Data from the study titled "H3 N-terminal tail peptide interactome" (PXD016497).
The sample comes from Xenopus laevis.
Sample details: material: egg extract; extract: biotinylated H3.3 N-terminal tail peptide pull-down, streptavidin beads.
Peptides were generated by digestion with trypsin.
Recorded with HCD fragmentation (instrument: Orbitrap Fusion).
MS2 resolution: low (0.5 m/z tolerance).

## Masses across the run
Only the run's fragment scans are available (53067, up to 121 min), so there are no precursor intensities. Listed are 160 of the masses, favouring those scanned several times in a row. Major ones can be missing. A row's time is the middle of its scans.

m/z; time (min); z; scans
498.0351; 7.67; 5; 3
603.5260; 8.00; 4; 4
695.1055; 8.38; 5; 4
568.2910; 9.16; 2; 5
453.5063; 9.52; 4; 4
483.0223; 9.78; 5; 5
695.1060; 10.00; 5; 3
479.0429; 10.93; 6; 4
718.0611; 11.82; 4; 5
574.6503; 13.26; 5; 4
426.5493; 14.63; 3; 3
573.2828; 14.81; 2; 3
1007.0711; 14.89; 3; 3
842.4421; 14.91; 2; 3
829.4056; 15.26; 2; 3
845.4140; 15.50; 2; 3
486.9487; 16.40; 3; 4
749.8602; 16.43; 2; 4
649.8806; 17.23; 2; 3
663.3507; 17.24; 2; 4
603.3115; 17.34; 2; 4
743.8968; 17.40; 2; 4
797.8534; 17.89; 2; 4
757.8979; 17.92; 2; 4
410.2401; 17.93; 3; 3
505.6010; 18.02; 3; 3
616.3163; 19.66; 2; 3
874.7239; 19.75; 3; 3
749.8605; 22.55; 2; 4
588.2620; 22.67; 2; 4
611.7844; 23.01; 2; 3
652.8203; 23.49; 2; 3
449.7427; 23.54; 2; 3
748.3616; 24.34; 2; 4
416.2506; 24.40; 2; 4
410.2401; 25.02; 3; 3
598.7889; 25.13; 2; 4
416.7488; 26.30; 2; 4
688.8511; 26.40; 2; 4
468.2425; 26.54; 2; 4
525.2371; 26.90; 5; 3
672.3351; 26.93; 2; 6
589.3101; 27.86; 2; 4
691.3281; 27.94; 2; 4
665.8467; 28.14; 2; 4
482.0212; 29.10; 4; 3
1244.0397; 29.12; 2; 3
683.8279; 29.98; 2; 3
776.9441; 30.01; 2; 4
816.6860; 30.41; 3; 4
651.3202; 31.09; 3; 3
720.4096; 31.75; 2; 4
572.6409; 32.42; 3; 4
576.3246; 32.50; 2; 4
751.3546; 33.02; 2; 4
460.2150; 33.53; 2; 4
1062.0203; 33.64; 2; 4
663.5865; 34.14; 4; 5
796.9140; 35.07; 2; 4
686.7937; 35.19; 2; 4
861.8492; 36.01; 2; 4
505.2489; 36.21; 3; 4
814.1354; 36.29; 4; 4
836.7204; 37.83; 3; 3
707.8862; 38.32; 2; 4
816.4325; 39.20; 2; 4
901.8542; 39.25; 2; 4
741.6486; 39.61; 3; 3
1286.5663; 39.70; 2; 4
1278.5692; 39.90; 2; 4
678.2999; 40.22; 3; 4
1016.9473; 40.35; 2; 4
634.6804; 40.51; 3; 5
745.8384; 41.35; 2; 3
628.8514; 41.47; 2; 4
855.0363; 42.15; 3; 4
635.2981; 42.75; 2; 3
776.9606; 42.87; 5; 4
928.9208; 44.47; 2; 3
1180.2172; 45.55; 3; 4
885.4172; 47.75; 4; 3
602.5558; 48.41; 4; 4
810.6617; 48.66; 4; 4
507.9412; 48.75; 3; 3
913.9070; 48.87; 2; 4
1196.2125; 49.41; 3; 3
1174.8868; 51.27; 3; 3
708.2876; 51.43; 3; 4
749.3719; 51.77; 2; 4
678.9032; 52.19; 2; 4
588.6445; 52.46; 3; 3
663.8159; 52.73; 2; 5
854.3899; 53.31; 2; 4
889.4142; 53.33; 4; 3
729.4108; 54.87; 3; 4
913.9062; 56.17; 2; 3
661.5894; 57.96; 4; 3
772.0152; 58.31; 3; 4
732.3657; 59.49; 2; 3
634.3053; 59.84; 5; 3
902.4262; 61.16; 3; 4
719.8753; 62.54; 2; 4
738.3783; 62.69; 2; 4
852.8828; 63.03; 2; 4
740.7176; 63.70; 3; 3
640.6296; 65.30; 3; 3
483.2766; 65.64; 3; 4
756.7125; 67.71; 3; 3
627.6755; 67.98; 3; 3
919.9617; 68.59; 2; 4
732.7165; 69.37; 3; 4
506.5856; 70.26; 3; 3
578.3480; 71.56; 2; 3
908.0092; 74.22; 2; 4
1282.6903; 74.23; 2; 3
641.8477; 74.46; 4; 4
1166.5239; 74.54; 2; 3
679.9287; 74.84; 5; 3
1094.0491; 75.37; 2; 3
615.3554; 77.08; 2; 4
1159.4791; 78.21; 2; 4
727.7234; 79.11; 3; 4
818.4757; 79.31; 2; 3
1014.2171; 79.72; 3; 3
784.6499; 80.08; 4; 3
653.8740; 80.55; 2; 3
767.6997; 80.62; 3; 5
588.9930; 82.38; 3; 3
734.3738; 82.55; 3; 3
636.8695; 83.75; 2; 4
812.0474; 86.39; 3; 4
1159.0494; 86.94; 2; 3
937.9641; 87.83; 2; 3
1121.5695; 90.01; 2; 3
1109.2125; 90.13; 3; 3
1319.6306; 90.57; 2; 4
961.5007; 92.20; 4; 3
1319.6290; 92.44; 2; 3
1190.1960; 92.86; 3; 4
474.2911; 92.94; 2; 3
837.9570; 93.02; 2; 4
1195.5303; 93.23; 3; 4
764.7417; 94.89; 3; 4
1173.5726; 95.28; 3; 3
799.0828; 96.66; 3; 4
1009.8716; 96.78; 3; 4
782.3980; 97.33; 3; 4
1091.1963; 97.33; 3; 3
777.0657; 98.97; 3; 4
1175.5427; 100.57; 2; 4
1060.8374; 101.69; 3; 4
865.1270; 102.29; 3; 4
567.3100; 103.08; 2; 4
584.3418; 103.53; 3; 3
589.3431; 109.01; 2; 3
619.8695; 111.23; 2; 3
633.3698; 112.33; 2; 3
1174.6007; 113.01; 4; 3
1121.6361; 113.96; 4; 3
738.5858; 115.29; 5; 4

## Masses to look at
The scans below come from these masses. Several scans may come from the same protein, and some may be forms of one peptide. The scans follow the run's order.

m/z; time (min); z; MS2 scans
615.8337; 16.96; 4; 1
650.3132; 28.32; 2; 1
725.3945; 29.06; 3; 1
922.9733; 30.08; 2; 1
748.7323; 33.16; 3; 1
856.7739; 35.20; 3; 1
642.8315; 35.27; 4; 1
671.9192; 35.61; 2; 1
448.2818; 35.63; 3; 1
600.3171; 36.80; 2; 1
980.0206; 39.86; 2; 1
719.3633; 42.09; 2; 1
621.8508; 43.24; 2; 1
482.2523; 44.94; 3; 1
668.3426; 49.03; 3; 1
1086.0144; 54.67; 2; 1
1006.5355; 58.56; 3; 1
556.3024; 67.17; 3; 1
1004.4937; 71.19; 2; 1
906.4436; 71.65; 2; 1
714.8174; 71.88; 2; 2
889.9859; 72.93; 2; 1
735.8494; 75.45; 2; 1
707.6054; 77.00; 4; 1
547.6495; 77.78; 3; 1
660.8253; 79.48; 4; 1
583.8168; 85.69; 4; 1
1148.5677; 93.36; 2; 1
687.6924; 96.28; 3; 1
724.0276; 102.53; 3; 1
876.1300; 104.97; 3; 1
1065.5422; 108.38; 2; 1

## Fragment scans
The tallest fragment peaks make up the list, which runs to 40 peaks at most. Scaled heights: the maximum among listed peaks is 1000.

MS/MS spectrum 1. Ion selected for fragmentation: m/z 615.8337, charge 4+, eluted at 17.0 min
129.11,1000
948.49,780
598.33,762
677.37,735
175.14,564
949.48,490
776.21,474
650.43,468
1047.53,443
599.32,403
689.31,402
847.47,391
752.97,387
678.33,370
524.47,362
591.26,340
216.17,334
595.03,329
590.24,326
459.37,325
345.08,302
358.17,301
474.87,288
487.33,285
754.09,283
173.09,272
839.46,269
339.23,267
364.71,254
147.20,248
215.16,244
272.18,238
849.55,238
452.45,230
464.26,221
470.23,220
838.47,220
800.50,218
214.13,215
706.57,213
Best candidate: SKKPSSGPSVSEQIVTAVSASKER at M+1, probability 90%
Ions assigned: y1 = 175.14, y5 = 590.24, y6 = 677.37, y6²⁺ = 339.23, y8 = 847.47, y9 = 948.49, y9²⁺ = 474.87, y10 = 1047.53, y10²⁺ = 524.47, y14²⁺ = 752.97, b2 = 216.17, b3²⁺ = 173.09, b13²⁺ = 650.43, b18³⁺ = 595.03, b6-NH3 = 598.33, b9-H2O = 838.47, b9-NH3 = 839.46, y6 13C = 678.33, y9 13C = 949.48

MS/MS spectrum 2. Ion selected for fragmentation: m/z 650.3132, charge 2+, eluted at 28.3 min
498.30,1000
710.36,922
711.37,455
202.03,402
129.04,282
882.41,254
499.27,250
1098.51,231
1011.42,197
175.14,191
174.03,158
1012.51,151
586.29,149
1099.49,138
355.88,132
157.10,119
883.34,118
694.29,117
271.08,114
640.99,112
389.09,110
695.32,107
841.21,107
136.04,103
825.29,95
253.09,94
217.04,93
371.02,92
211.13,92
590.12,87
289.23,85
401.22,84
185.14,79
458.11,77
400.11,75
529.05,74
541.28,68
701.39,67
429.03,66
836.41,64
Best candidate: NSSEGDPDPILR, probability 99%
Ions assigned: y1 = 175.14, y3 = 401.22, y4 = 498.30, y6 = 710.36, y6²⁺ = 355.88, y7 = 825.29, y8 = 882.41, y9 = 1011.42, y10 = 1098.51, b2 = 202.03, b3 = 289.23, b6 = 590.12, y1-H2O = 157.10, b2-NH3 = 185.14, b4-H2O = 400.11, b5-NH3 = 458.11, a2 = 174.03, b3-H2O or y2-NH3 = 271.08, y4 13C = 499.27, y6 13C = 711.37, y8 13C = 883.34, y9 13C = 1012.51, y10 13C = 1099.49

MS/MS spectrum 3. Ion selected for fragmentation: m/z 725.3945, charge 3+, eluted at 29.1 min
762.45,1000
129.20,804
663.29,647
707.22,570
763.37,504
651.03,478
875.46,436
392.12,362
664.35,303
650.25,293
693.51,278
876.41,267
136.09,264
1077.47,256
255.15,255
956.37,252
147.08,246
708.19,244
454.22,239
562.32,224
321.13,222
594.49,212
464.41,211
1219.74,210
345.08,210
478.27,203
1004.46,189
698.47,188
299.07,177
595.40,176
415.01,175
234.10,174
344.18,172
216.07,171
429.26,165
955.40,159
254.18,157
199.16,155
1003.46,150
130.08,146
Best candidate: SKKPSSGPSVSEQIVTAVSASK, probability 99%
Ions assigned: y1 = 147.08, y2 = 234.10, y4 = 392.12, y6 = 562.32, y7 = 663.29, y8 = 762.45, y9 = 875.46, y10 = 1003.46, y12 = 1219.74, b2 = 216.07, b3 = 344.18, b10 = 955.40, b10²⁺ = 478.27, b13²⁺ = 650.25, b14²⁺ = 707.22, y1-H2O = 129.20, b2-NH3 = 199.16, y7 13C = 664.35, y8 13C = 763.37, y9 13C = 876.41

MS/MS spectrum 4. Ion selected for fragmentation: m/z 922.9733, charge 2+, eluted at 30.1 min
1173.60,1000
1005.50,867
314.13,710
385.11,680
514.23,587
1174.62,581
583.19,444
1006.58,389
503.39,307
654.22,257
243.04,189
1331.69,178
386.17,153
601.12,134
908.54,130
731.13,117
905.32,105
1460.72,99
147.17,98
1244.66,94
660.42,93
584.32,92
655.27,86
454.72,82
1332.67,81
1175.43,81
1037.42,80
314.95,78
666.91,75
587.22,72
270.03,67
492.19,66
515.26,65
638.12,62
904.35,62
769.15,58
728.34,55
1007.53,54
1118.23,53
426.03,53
Best candidate: (ac)-AEAAESAPAPPPAEPAAKK, probability 99%
Ions assigned: y1 = 147.17, y9 = 908.54, y9²⁺ = 454.72, y10 = 1005.50, y10²⁺ = 503.39, y12 = 1173.60, y12²⁺ = 587.22, y13 = 1244.66, y14 = 1331.69, y15 = 1460.72, y15²⁺ = 731.13, b2 = 243.04, b3 = 314.13, b4 = 385.11, b6 = 601.12, b8 = 769.15, b6-H2O = 583.19, b7-H2O = 654.22, y5 or b5 = 514.23, b4 13C = 386.17, b6-H2O 13C = 584.32, b7-H2O 13C = 655.27, y10 13C = 1006.58, y12 13C = 1174.62, y14 13C = 1332.67

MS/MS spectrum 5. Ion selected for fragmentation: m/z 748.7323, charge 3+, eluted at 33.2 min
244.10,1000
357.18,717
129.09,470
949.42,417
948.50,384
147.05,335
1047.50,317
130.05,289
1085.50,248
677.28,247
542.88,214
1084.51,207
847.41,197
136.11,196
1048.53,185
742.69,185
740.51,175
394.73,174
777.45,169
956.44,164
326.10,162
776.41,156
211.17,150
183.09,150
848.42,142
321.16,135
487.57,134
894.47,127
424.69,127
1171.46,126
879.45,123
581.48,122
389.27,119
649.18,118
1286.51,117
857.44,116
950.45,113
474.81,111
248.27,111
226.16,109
Best candidate: KPSSGPSVSEQIVTAVSASKER, probability 99%
Ions assigned: y6 = 677.28, y7 = 776.41, y8 = 847.41, y9 = 948.50, y9²⁺ = 474.81, y10 = 1047.50, y17²⁺ = 894.47, b2 = 226.16, b7²⁺ = 321.16, b8 = 740.51, b10 = 956.44, b11 = 1084.51, b11²⁺ = 542.88, b13²⁺ = 649.18, precursor-H2O³⁺ = 742.69, y10 13C = 1048.53

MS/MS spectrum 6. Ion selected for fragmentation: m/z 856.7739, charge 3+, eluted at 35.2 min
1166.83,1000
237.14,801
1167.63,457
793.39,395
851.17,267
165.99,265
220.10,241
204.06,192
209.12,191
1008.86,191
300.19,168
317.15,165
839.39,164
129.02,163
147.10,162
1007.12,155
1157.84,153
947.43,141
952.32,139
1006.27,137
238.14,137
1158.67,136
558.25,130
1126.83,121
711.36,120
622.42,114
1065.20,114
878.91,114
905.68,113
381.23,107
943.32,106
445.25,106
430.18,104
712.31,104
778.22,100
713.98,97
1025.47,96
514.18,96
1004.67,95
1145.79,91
Best candidate: VHPDRVQDGEKETATAEFQILGK, probability 90%
Ions assigned: y1 = 147.10, y2 = 204.06, y3 = 317.15, y4 = 430.18, y5 = 558.25, y21²⁺ = 1166.83, y21³⁺ = 778.22, b2 = 237.14, b8 = 947.43, b20²⁺ = 1126.83, y1-H2O = 129.02, y3-NH3 = 300.19, a2 = 209.12, b11-H2O²⁺ or y17³⁺ = 622.42

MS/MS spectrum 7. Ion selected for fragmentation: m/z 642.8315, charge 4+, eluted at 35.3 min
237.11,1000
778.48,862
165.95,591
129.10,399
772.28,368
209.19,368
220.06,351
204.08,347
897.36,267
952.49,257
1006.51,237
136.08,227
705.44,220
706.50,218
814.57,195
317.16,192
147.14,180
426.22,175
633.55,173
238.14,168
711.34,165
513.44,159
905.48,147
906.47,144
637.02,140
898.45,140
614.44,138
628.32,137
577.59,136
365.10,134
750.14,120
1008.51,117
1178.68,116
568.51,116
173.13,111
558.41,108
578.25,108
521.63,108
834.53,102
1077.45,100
Same neutral mass as scan 6, at another charge and at about the same time. Recurring here: scan 6's b2, y1, y2, y3, y5 and y21³⁺.
Best candidate: VHPDRVQDGEKETATAEFQILGK, probability 99%
Ions assigned: y1 = 147.14, y2 = 204.08, y3 = 317.16, y5 = 558.41, y6 = 705.44, y7 = 834.53, y8 = 905.48, y9 = 1006.51, y10 = 1077.45, y11 = 1178.68, y21³⁺ = 778.48, b2 = 237.11, y1-H2O = 129.10, a2 = 209.19

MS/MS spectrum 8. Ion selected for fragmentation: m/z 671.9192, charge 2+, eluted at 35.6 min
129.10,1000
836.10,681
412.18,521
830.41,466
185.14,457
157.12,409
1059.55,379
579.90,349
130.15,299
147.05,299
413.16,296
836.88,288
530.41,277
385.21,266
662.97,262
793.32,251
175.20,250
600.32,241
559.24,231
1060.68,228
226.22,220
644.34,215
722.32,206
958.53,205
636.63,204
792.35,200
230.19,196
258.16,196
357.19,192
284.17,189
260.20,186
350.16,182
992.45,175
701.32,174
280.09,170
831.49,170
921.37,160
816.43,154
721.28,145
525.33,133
Best candidate: ALVTKETLLQVK, probability 99%
Ions assigned: y1 = 147.05, y5 = 600.32, y6 = 701.32, y7 = 830.41, y8 = 958.53, y9 = 1059.55, y9²⁺ = 530.41, y10²⁺ = 579.90, y11²⁺ = 636.63, b2 = 185.14, b3 = 284.17, b4 = 385.21, y1-H2O = 129.10, a2 = 157.12, a4 or y3-NH3 = 357.19, precursor-H2O²⁺ = 662.97, y7 13C = 831.49, y9 13C = 1060.68

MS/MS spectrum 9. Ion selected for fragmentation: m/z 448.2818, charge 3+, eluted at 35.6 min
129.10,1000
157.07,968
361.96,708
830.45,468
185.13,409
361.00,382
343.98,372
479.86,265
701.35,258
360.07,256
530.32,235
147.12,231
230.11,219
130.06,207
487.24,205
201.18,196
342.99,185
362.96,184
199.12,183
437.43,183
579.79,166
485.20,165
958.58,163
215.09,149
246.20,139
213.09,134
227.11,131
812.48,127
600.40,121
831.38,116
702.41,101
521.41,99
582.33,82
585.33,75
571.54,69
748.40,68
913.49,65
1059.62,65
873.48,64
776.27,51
The same neutral mass as scan 8, at another charge and at about the same time. Shared peaks include scan 8's y1, y5, y6, y7, y8, y9, y9²⁺ and y10²⁺.
Best candidate: ALVTKETLLQVK, probability 99%
Ions assigned: y1 = 147.12, y2 = 246.20, y4 = 487.24, y5 = 600.40, y6 = 701.35, y7 = 830.45, y8 = 958.58, y8²⁺ = 479.86, y9 = 1059.62, y9²⁺ = 530.32, y10²⁺ = 579.79, b2 = 185.13, b9²⁺ = 485.20, y1-H2O = 129.10, y5-H2O = 582.33, y7-H2O = 812.48, y9-H2O²⁺ = 521.41, a2 = 157.07, y6 13C = 702.41, y7 13C = 831.38

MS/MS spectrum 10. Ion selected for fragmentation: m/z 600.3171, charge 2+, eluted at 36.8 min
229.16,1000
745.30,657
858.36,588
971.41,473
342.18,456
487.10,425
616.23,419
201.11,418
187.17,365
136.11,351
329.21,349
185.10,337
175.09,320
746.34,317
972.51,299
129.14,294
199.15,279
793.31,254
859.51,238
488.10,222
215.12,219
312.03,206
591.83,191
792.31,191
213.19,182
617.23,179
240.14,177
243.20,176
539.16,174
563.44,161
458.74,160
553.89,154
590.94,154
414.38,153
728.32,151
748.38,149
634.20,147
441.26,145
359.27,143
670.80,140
Best candidate: VELLEEGTPGR, probability 99%
Ions assigned: y1 = 175.09, y3 = 329.21, y5 = 487.10, y6 = 616.23, y7 = 745.30, y8 = 858.36, y9 = 971.41, b2 = 229.16, b3 = 342.18, y2-NH3 = 215.12, y3-NH3 = 312.03, y7-NH3 = 728.32, a2 = 201.11, y6 13C = 617.23, y7 13C = 746.34, y8 13C = 859.51, y9 13C = 972.51

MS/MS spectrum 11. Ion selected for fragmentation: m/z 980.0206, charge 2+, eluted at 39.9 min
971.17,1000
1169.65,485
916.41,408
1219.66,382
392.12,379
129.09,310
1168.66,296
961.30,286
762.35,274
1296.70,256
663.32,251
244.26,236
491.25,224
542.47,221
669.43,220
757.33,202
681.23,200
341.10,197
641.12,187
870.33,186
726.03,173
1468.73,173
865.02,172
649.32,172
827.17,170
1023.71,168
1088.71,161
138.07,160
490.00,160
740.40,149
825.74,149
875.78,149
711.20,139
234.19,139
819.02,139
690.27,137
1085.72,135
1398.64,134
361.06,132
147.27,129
Relative to scan 3, the neutral mass is about 215.14 Da lighter. The peaks in common include scan 3's y2, y4, y7, y8 and y12. Moved by the same mass: that scan's b10 to 740.40 (b8 here).
Best candidate: KPSSGPSVSEQIVTAVSASK, probability 99%
Ions assigned: y2 = 234.19, y4 = 392.12, y5 = 491.25, y7 = 663.32, y8 = 762.35, y12 = 1219.66, y19²⁺ = 916.41, b8 = 740.40, b13 = 1296.70, b15 = 1468.73, y1-H2O = 129.09, precursor-H2O²⁺ = 971.17

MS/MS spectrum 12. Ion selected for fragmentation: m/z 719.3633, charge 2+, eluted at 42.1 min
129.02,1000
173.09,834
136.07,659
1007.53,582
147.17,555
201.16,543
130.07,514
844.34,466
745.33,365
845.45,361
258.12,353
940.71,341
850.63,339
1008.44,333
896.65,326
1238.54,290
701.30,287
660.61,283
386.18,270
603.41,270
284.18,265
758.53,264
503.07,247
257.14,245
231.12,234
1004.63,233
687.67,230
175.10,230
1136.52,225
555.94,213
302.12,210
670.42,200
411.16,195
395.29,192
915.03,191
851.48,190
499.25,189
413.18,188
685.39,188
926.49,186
Best candidate: SLTEYVQNVEQK, probability 99%
Ions assigned: y1 = 147.17, y4 = 503.07, y6 = 745.33, y7 = 844.34, y8 = 1007.53, y9 = 1136.52, b2 = 201.16, b3 = 302.12, y1-H2O = 129.02, y2-H2O = 257.14, y3-H2O = 386.18, b3-H2O = 284.18, b4-H2O = 413.18, a2 = 173.09, Y immonium = 136.07, y8 13C = 1008.44

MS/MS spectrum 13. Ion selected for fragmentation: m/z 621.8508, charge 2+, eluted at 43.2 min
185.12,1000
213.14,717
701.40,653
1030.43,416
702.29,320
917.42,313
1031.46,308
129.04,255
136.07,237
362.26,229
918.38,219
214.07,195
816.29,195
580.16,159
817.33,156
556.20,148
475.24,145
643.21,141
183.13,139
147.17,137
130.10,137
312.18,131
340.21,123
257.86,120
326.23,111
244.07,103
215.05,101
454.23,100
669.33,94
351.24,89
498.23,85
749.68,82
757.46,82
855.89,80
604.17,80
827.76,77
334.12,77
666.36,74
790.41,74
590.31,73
Best candidate: IVLTDPEINTK, probability 99%
Ions assigned: y1 = 147.17, y3 = 362.26, y4 = 475.24, y5 = 604.17, y6 = 701.40, y6²⁺ = 351.24, y7 = 816.29, y8 = 917.42, y9 = 1030.43, b2 = 213.14, b3 = 326.23, y1-H2O = 129.04, a2 = 185.12, y6 13C = 702.29, y8 13C = 918.38, y9 13C = 1031.46

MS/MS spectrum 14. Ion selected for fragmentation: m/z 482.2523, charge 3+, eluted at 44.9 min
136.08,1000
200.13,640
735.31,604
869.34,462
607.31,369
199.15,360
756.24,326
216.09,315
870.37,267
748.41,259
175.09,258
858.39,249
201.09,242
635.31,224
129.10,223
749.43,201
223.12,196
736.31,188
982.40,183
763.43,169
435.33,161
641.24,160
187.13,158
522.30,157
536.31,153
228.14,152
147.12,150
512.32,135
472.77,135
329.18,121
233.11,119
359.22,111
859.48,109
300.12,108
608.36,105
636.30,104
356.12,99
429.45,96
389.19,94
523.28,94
Best candidate: YSVLILDEAHER, probability 98%
Ions assigned: y1 = 175.09, y4 = 512.32, y5 = 641.24, y6 = 756.24, y7 = 869.34, y7²⁺ = 435.33, y8 = 982.40, b2-H2O = 233.11, Y immonium = 136.08, y7 13C = 870.37

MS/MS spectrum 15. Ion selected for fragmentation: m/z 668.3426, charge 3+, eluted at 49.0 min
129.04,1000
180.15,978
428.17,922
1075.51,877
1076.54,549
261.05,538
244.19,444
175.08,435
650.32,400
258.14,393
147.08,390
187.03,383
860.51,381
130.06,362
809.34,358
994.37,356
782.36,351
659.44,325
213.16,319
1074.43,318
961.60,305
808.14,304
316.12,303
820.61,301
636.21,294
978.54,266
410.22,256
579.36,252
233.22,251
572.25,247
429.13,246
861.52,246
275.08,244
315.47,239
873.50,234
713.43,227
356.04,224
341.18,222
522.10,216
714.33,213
Best candidate: KEMGLGDDNDDLKALIQK, probability 90%
Ions assigned: y1 = 147.08, y2 = 275.08, y5 = 572.25, y9²⁺ = 522.10, y10²⁺ = 579.36, y15²⁺ = 808.14, y16²⁺ = 873.50, b2 = 258.14, b10 = 1075.51, y1-H2O = 129.04, b4-H2O = 428.17, b7-H2O = 713.43, b4-H2O 13C = 429.13, b10 13C = 1076.54

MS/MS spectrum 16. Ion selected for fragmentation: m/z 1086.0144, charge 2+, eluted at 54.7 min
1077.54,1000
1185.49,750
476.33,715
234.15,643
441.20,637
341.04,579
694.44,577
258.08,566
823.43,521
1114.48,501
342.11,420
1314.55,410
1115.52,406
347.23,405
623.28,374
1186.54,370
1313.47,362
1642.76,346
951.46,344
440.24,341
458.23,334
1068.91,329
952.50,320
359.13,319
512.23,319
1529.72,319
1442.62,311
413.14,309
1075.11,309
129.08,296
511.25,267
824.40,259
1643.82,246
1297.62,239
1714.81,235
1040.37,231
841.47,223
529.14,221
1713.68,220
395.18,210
Best candidate: QETVANSQQAYQEAFEISK, probability 99%
Ions assigned: y2 = 234.15, y3 = 347.23, y4 = 476.33, y5 = 623.28, y6 = 694.44, y7 = 823.43, y8 = 951.46, y9 = 1114.48, y10 = 1185.49, y11 = 1313.47, y14 = 1642.76, y15 = 1713.68, b2 = 258.08, b3 = 359.13, b4 = 458.23, b5 = 529.14, y1-H2O = 129.08, b3-H2O = 341.04, b4-H2O = 440.24, b4-NH3 = 441.20, b5-H2O = 511.25, b5-NH3 = 512.23, b8-NH3 = 841.47, b10-NH3 = 1040.37, y7 13C = 824.40, y9 13C = 1115.52, y10 13C = 1186.54, y14 13C = 1643.82, y15 13C = 1714.81

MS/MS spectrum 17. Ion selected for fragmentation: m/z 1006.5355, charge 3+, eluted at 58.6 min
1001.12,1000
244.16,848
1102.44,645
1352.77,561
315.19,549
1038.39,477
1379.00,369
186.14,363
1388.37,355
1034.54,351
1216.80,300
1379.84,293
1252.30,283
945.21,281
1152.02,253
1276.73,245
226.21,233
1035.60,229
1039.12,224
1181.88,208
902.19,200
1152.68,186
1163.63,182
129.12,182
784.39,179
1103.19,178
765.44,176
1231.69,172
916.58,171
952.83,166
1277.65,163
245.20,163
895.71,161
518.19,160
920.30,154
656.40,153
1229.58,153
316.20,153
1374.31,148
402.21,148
Best candidate: NAESNAEVKGLDVDSLVIEHIQVNKAPK, probability 99%
Ions assigned: y2 = 244.16, y3 = 315.19, y6 = 656.40, y7 = 784.39, y9 = 1034.54, y10 = 1163.63, y11 = 1276.73, y16²⁺ = 895.71, y17²⁺ = 952.83, y19²⁺ = 1038.39, y20²⁺ = 1102.44, y21²⁺ = 1152.02, y26³⁺ = 945.21, b2 = 186.14, b4 = 402.21, b15²⁺ = 765.44, b22²⁺ = 1181.88, y1-H2O = 129.12, y2-H2O = 226.21, b26-H2O²⁺ = 1379.00, y25³⁺ or b25³⁺ = 902.19, y9 13C = 1035.60, y11 13C = 1277.65

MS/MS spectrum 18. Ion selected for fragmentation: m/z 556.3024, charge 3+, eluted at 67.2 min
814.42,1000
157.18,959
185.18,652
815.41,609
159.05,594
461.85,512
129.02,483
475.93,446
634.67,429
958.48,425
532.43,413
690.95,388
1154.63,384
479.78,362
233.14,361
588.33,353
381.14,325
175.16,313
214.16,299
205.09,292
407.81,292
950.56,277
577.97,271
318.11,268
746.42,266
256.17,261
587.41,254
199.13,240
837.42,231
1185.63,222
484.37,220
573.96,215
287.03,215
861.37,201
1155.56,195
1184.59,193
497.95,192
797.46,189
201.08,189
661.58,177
Best candidate: ASQIIAEIRETHLW, probability 90%
Ions assigned: y1 = 205.09, y2 = 318.11, y9 = 1154.63, y9²⁺ = 577.97, y10²⁺ = 634.67, y11²⁺ = 690.95, b3 = 287.03, y9 13C = 1155.56

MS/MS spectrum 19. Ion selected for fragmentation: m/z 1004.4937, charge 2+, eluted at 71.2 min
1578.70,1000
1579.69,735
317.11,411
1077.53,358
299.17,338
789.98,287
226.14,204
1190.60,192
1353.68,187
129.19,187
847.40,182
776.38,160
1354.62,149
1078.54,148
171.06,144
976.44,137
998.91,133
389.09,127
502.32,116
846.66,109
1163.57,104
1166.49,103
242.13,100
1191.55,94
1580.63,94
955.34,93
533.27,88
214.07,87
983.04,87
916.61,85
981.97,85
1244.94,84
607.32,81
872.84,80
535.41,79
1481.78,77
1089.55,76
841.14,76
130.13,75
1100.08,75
Best candidate: STQIPQYLTEAGWTAEGR, probability 99%
Ions assigned: y5 = 533.27, y7 = 776.38, y8 = 847.40, y9 = 976.44, y10 = 1077.53, y11 = 1190.60, y12 = 1353.68, y13 = 1481.78, y14 = 1578.70, y14²⁺ = 789.98, y15²⁺ = 846.66, b3 = 317.11, y2-H2O = 214.07, b2-H2O = 171.06, b3-H2O = 299.17, y10 13C = 1078.54, y11 13C = 1191.55, y12 13C = 1354.62, y14 13C = 1579.69

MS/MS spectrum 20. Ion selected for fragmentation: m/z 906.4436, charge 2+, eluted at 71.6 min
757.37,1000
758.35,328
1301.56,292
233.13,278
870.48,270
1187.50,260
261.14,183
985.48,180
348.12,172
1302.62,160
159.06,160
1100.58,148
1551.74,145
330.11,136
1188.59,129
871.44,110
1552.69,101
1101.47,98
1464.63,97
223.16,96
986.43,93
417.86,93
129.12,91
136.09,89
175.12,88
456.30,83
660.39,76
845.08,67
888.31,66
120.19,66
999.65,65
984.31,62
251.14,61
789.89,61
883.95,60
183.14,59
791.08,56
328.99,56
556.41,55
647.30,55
Best candidate: LFSYNSDDLPGSEVIR, probability 99%
Ions assigned: y1 = 175.12, y6 = 660.39, y7 = 757.37, y8 = 870.48, y9 = 985.48, y10 = 1100.58, y11 = 1187.50, y12 = 1301.56, y13 = 1464.63, y14 = 1551.74, b2 = 261.14, b3 = 348.12, b3-H2O = 330.11, a2 = 233.13, F immonium = 120.19, Y immonium = 136.09, y7 13C = 758.35, y8 13C = 871.44, y9 13C = 986.43, y10 13C = 1101.47, y11 13C = 1188.59, y12 13C = 1302.62, y14 13C = 1552.69

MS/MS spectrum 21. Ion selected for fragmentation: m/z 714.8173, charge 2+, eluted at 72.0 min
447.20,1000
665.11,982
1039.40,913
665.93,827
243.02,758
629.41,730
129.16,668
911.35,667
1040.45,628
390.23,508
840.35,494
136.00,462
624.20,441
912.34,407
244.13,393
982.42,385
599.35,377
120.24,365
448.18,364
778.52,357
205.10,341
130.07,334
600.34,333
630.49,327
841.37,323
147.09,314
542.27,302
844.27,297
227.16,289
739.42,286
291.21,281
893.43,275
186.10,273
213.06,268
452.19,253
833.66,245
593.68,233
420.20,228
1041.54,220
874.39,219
Best candidate: (ac)-AEFGAATDFGEGSK, probability 99%
Ions assigned: y1 = 147.09, y3 = 291.21, y4 = 420.20, y6 = 624.20, y7 = 739.42, y8 = 840.35, y9 = 911.35, y10 = 982.42, y11 = 1039.40, y12²⁺ = 593.68, b2 = 243.02, b3 = 390.23, b4 = 447.20, y9-H2O = 893.43, F immonium = 120.24, b4 13C = 448.18, y8 13C = 841.37, y9 13C = 912.34, y11 13C = 1040.45

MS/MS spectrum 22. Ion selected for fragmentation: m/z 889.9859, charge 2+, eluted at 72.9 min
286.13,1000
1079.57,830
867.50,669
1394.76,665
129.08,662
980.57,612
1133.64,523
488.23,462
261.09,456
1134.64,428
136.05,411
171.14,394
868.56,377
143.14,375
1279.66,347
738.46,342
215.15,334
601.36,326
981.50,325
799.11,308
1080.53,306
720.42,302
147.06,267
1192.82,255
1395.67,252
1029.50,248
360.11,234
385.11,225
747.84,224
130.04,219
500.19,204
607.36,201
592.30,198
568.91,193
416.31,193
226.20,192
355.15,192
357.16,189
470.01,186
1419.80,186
Best candidate: GLDVDSLVIEHIQVNK, probability 99%
Ions assigned: y1 = 147.06, y2 = 261.09, y3 = 360.11, y4 = 488.23, y5 = 601.36, y6 = 738.46, y7 = 867.50, y8 = 980.57, y9 = 1079.57, y10 = 1192.82, y11 = 1279.66, y12 = 1394.76, y13²⁺ = 747.84, b2 = 171.14, b3 = 286.13, b4 = 385.11, b5 = 500.19, b13 = 1419.80, y1-H2O = 129.08, y6-H2O = 720.42, a2 = 143.14, a4 = 357.16, y7 13C = 868.56, y8 13C = 981.50, y9 13C = 1080.53, y12 13C = 1395.67

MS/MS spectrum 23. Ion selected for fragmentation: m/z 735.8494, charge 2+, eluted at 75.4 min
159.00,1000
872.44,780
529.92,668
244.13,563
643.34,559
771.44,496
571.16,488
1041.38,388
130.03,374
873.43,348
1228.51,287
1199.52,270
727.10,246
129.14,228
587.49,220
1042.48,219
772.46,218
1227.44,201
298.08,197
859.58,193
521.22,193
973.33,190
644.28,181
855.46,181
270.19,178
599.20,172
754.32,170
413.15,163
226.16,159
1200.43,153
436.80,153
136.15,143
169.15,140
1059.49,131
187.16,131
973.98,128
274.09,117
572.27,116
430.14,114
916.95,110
Best candidate: (pyro)-QWDWTQGRWPK, probability 99%
Ions assigned: y2 = 244.13, y3 = 430.14, y5 = 643.34, y6 = 771.44, y7 = 872.44, y7²⁺ = 436.80, y8²⁺ = 529.92, y9²⁺ = 587.49, b2 = 298.08, b3 = 413.15, b4 = 599.20, b8 = 1041.38, b9 = 1227.44, y1-H2O = 129.14, y1-NH3 = 130.03, y2-H2O = 226.16, y6-NH3 = 754.32, y7-NH3 = 855.46, a2 = 270.19, a4 = 571.16, a9 = 1199.52, precursor-H2O²⁺ = 727.10, W immonium = 159.00, y5 13C = 644.28, y6 13C = 772.46, y7 13C = 873.43, b8 13C = 1042.48

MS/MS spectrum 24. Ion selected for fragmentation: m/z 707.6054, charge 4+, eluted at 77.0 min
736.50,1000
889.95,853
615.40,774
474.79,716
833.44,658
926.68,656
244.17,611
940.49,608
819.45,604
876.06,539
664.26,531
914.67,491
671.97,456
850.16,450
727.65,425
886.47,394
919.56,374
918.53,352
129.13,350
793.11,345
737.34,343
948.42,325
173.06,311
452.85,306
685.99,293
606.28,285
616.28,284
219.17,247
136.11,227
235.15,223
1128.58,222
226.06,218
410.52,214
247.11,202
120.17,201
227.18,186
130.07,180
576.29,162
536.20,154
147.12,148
Best candidate: QYFGGFGEIENIELPIDTKTNERR at M+1, probability 65% or QYFGGFGEIEN(deam)IELPIDTKTNERR, probability 15% or Q(deam)YFGGFGEIENIELPIDTKTNERR, probability 5%
Either deamidation, or the instrument picked a heavier isotope.
Ions assigned for the first candidate: y7²⁺ = 452.85, y10²⁺ = 615.40, y11²⁺ = 671.97, y12²⁺ = 736.50, y13²⁺ = 793.11, y14²⁺ = 850.16, y15²⁺ = 914.67, b8 = 886.47, b10 = 1128.58, b5-NH3 = 536.20, F immonium = 120.17, Y immonium = 136.11

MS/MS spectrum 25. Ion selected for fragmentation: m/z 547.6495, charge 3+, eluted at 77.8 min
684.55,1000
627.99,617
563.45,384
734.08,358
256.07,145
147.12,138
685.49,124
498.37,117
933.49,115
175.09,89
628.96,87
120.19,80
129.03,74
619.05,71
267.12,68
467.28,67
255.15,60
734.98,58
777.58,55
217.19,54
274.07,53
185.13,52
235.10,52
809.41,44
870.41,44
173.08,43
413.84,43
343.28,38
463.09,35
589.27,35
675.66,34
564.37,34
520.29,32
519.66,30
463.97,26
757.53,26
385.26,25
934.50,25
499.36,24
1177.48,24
Best candidate: SSVLESLVGRDLLPR, probability 99%
Ions assigned: y3 = 385.26, y4 = 498.37, y7²⁺ = 413.84, y10²⁺ = 563.45, y11²⁺ = 627.99, y12²⁺ = 684.55, y14²⁺ = 777.58, b3 = 274.07, y2-NH3 = 255.15, y11-H2O²⁺ = 619.05, b3-H2O = 256.07, a2 = 147.12, y1 or b2 = 175.09, y13²⁺ or b14²⁺ = 734.08, y4 13C = 499.36

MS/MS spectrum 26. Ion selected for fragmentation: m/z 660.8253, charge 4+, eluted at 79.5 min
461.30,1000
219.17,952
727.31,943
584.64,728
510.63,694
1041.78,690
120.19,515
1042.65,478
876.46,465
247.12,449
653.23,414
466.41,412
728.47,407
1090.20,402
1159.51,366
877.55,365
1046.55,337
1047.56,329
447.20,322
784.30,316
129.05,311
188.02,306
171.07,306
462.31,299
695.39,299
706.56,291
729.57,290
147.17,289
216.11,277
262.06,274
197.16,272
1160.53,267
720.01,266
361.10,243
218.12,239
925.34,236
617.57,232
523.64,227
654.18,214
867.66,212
Best candidate: VFNTPPDDLDMHVIYDVSHNIAK, probability 90%
Ions assigned: y1 = 147.17, y2 = 218.12, y9 = 1046.55, y9²⁺ = 523.64, y10 = 1159.51, y18²⁺ = 1041.78, y19²⁺ = 1090.20, y19³⁺ = 727.31, b2 = 247.12, b3 = 361.10, y1-H2O = 129.05, a2 = 219.17, F immonium = 120.19, y10 13C = 1160.53

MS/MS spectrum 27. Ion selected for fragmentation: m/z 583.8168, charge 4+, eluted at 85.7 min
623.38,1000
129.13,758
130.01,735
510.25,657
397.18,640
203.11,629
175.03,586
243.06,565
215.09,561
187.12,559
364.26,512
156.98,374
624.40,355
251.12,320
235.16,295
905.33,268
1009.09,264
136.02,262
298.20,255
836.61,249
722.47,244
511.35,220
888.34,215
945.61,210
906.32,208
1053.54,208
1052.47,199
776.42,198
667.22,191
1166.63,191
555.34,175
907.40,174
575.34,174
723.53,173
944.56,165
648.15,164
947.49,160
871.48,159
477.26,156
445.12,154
Best candidate: TTIELFKFEEEENVLLHLK, probability 99%
Ions assigned: y3 = 397.18, y4 = 510.25, y5 = 623.38, y6 = 722.47, y7 = 836.61, y14²⁺ = 888.34, y15²⁺ = 944.56, y16²⁺ = 1009.09, b2 = 203.11, b4 = 445.12, b9²⁺ = 555.34, y1-H2O = 129.13, y8-H2O = 947.49, b3-H2O = 298.20, a2 = 175.03, y4 13C = 511.35, y5 13C = 624.40

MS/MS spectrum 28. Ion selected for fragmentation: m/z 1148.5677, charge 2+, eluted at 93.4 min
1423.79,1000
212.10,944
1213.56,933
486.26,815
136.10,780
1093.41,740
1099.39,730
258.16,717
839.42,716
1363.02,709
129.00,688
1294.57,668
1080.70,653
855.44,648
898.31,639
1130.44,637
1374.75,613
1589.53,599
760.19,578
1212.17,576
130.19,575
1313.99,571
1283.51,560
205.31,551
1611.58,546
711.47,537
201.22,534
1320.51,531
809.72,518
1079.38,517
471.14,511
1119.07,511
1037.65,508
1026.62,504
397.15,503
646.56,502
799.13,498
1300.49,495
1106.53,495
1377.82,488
Best candidate: GFVPNMQVEGVFYVNEPLEK, probability 90%
Ions assigned: y4 = 486.26, y11 = 1294.57, y12 = 1423.79, b2 = 205.31, b6 = 646.56, b8-H2O = 855.44, Y immonium = 136.10

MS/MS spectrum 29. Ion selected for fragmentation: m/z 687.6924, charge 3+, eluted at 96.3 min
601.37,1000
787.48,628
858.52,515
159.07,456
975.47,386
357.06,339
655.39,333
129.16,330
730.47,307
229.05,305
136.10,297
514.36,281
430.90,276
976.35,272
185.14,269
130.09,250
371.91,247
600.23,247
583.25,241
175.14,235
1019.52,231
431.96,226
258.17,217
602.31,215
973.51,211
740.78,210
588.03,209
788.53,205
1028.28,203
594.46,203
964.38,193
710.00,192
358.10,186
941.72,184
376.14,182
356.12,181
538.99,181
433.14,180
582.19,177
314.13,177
Best candidate: KLEDNPYDLDAWSILIR, probability 99%
Ions assigned: y1 = 175.14, y4 = 514.36, y5 = 601.37, y6 = 787.48, y7 = 858.52, y8 = 973.51, b5 = 600.23, b7²⁺ = 430.90, b8 = 975.47, b5-H2O = 582.19, b5-NH3 = 583.25, Y immonium = 136.10, W immonium = 159.07, b8 13C = 976.35

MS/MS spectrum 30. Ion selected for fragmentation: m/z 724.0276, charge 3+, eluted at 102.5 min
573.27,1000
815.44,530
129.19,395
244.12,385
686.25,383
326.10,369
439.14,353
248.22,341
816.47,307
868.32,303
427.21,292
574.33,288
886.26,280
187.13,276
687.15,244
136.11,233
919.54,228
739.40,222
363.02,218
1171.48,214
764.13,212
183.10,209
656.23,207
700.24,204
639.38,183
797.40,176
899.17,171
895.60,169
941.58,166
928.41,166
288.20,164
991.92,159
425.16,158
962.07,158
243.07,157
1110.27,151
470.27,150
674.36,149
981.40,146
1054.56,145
Best candidate: QYFGGFGEIENIELPIDTK, probability 99%
Ions assigned: y2 = 248.22, y3 = 363.02, y5 = 573.27, y6 = 686.25, y7 = 815.44, y8 = 928.41, y10 = 1171.48, b3 = 439.14, b6 = 700.24, b8 = 886.26, b17²⁺ = 962.07, y1-H2O = 129.19, y7-H2O = 797.40, b7-H2O = 739.40, b8-H2O = 868.32, b9-H2O = 981.40, b16-H2O²⁺ = 895.60, Y immonium = 136.11, y5 13C = 574.33, y7 13C = 816.47

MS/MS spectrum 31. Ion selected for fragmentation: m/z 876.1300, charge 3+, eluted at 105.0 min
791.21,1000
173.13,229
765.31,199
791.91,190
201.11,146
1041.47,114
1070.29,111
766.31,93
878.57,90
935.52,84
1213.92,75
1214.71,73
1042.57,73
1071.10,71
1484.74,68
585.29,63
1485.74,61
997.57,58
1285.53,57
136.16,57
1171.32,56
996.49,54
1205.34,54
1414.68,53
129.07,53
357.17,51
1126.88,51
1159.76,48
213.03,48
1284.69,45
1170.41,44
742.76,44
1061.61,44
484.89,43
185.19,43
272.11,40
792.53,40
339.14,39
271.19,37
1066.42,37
Best candidate: SLSSLGNVISALAEGSVYIPYRDSK, probability 90%
Ions assigned: y6 = 765.31, y8 = 1041.47, y11 = 1284.69, y13 = 1484.74, y13²⁺ = 742.76, y20²⁺ = 1070.29, y21²⁺ = 1126.88, y22²⁺ = 1170.41, b2 = 201.11, y1-H2O = 129.07, y14-NH3²⁺ = 791.21, b4-H2O = 357.17, a2 = 173.13, y7 or y16²⁺ = 878.57, Y immonium = 136.16, y6 13C = 766.31, y8 13C = 1042.57, y13 13C = 1485.74

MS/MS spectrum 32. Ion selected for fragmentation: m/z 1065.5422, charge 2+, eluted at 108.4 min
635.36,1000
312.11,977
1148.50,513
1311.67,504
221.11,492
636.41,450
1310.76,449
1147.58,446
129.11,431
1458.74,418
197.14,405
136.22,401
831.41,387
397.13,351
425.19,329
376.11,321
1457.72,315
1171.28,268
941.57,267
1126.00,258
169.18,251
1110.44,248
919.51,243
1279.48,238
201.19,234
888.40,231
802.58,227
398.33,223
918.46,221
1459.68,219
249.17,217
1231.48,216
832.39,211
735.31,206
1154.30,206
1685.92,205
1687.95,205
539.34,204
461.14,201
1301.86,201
Best candidate: TFPVDIFYTQSPVPDYLK, probability 90%
Ions assigned: y5 = 635.36, y7 = 831.41, y8 = 918.46, y10 = 1147.58, y11 = 1310.76, y12 = 1457.72, y14 = 1685.92, y16²⁺ = 941.57, b2 = 249.17, y1-H2O = 129.11, a2 = 221.11, Y immonium = 136.22, y5 13C = 636.41, y7 13C = 832.39

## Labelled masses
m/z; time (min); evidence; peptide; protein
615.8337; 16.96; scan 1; SKKPSSGPSVSEQIVTAVSASKER at M+1; Histone H1A (P06892)
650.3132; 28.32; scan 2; NSSEGDPDPILR; dhx35.S
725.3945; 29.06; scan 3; SKKPSSGPSVSEQIVTAVSASK; Histone H1A (P06892)
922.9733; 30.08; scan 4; (ac)-AEAAESAPAPPPAEPAAKK; Histone H1A (P06892)
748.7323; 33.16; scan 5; KPSSGPSVSEQIVTAVSASKER; Histone H1A (P06892)
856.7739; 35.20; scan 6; VHPDRVQDGEKETATAEFQILGK; DnaJ homolog subfamily C member 9 (A0A974CEM3)
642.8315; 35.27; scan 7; VHPDRVQDGEKETATAEFQILGK; DnaJ homolog subfamily C member 9 (A0A974CEM3)
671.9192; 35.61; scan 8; ALVTKETLLQVK; a variant or close relative of Histone H1A (P06892)
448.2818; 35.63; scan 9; ALVTKETLLQVK; a variant or close relative of Histone H1A (P06892)
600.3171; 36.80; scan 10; VELLEEGTPGR; txnrd3.L
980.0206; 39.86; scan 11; KPSSGPSVSEQIVTAVSASK; Histone H1A (P06892)
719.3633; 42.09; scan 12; SLTEYVQNVEQK; a variant or close relative of KHC
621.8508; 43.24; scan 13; IVLTDPEINTK; Nuclear migration protein nudC (A0A974HVR8)
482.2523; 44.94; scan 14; YSVLILDEAHER; dhx35.S
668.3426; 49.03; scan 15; KEMGLGDDNDDLKALIQK; DnaJ homolog subfamily C member 9 (A0A974CEM3)
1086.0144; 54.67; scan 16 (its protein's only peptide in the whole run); QETVANSQQAYQEAFEISK; ywhab-b (rests on one peptide)
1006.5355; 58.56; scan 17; NAESNAEVKGLDVDSLVIEHIQVNKAPK; rpl17.L
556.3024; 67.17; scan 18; ASQIIAEIRETHLW; dnm1l.L
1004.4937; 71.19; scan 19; STQIPQYLTEAGWTAEGR; dhx35.S
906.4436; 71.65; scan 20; LFSYNSDDLPGSEVIR; pon2.L
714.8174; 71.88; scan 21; (ac)-AEFGAATDFGEGSK; a variant or close relative of hnrnpdl-a
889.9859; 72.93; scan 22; GLDVDSLVIEHIQVNK; rpl17.L
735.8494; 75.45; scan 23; (pyro)-QWDWTQGRWPK; rpl17.L
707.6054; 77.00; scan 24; QYFGGFGEIENIELPIDTKTNERR at M+1 (uncertain); hnrnpdl-a
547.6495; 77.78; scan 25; SSVLESLVGRDLLPR; dnm1l.L
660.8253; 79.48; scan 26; VFNTPPDDLDMHVIYDVSHNIAK; rtcb.L
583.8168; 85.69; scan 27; TTIELFKFEEEENVLLHLK; pon2.L
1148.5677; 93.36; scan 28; GFVPNMQVEGVFYVNEPLEK; a variant or close relative of rtcb.L
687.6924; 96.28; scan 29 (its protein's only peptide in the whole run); KLEDNPYDLDAWSILIR; Cleavage stimulation factor subunit 3 (Q4A1D1) (rests on one peptide)
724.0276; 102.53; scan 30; QYFGGFGEIENIELPIDTK; hnrnpdl-a
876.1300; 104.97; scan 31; SLSSLGNVISALAEGSVYIPYRDSK; KHC
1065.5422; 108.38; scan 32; TFPVDIFYTQSPVPDYLK; dhx35.S

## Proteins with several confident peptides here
- Scans 1, 3, 4, 5, 8, 9 and 11: 6 peptides of Histone H1A (P06892) or of its close relatives.
- Scans 2, 14, 19 and 32: 4 peptides of Probable ATP-dependent RNA helicase DHX35 (dhx35.S, A0A974BTL4). These scans cover residues 79-96, 165-176, 237-254 and 592-603 of its 698 residues.
- Scans 6, 7 and 15: 2 peptides of DnaJ homolog subfamily C member 9 (XELAEV_18034826mg, A0A974CEM3). These scans cover residues 84-106 and 247-264 of its 303 residues.
- Scans 12 and 31: 2 peptides of Kinesin-like protein (KHC, A5XAW2) or of its close relatives.
- Scans 17, 22 and 23: 3 peptides of Large ribosomal subunit protein uL22 (rpl17.L, Q7ZY53). These scans cover residues 78-88 and 100-127 of its 187 residues.
- Scans 18 and 25: 2 peptides of Dynamin-1-like protein (dnm1l.L, A0A8J1MGP2). These scans cover residues 39-53 and 721-734 of its 734 residues.
- Scans 20 and 27: 2 peptides of Paraoxonase (pon2.L, Q7ZTN3). These scans cover residues 140-158 and 292-307 of its 357 residues.
- Scans 21, 24 and 30: 3 peptides of Heterogeneous nuclear ribonucleoprotein D-like-A (hnrnpdl-a, Q7ZX83) or of its close relatives.
- Scans 26 and 28: 2 peptides of RNA-splicing ligase RtcB homolog (rtcb.L, Q05AW6) or of its close relatives.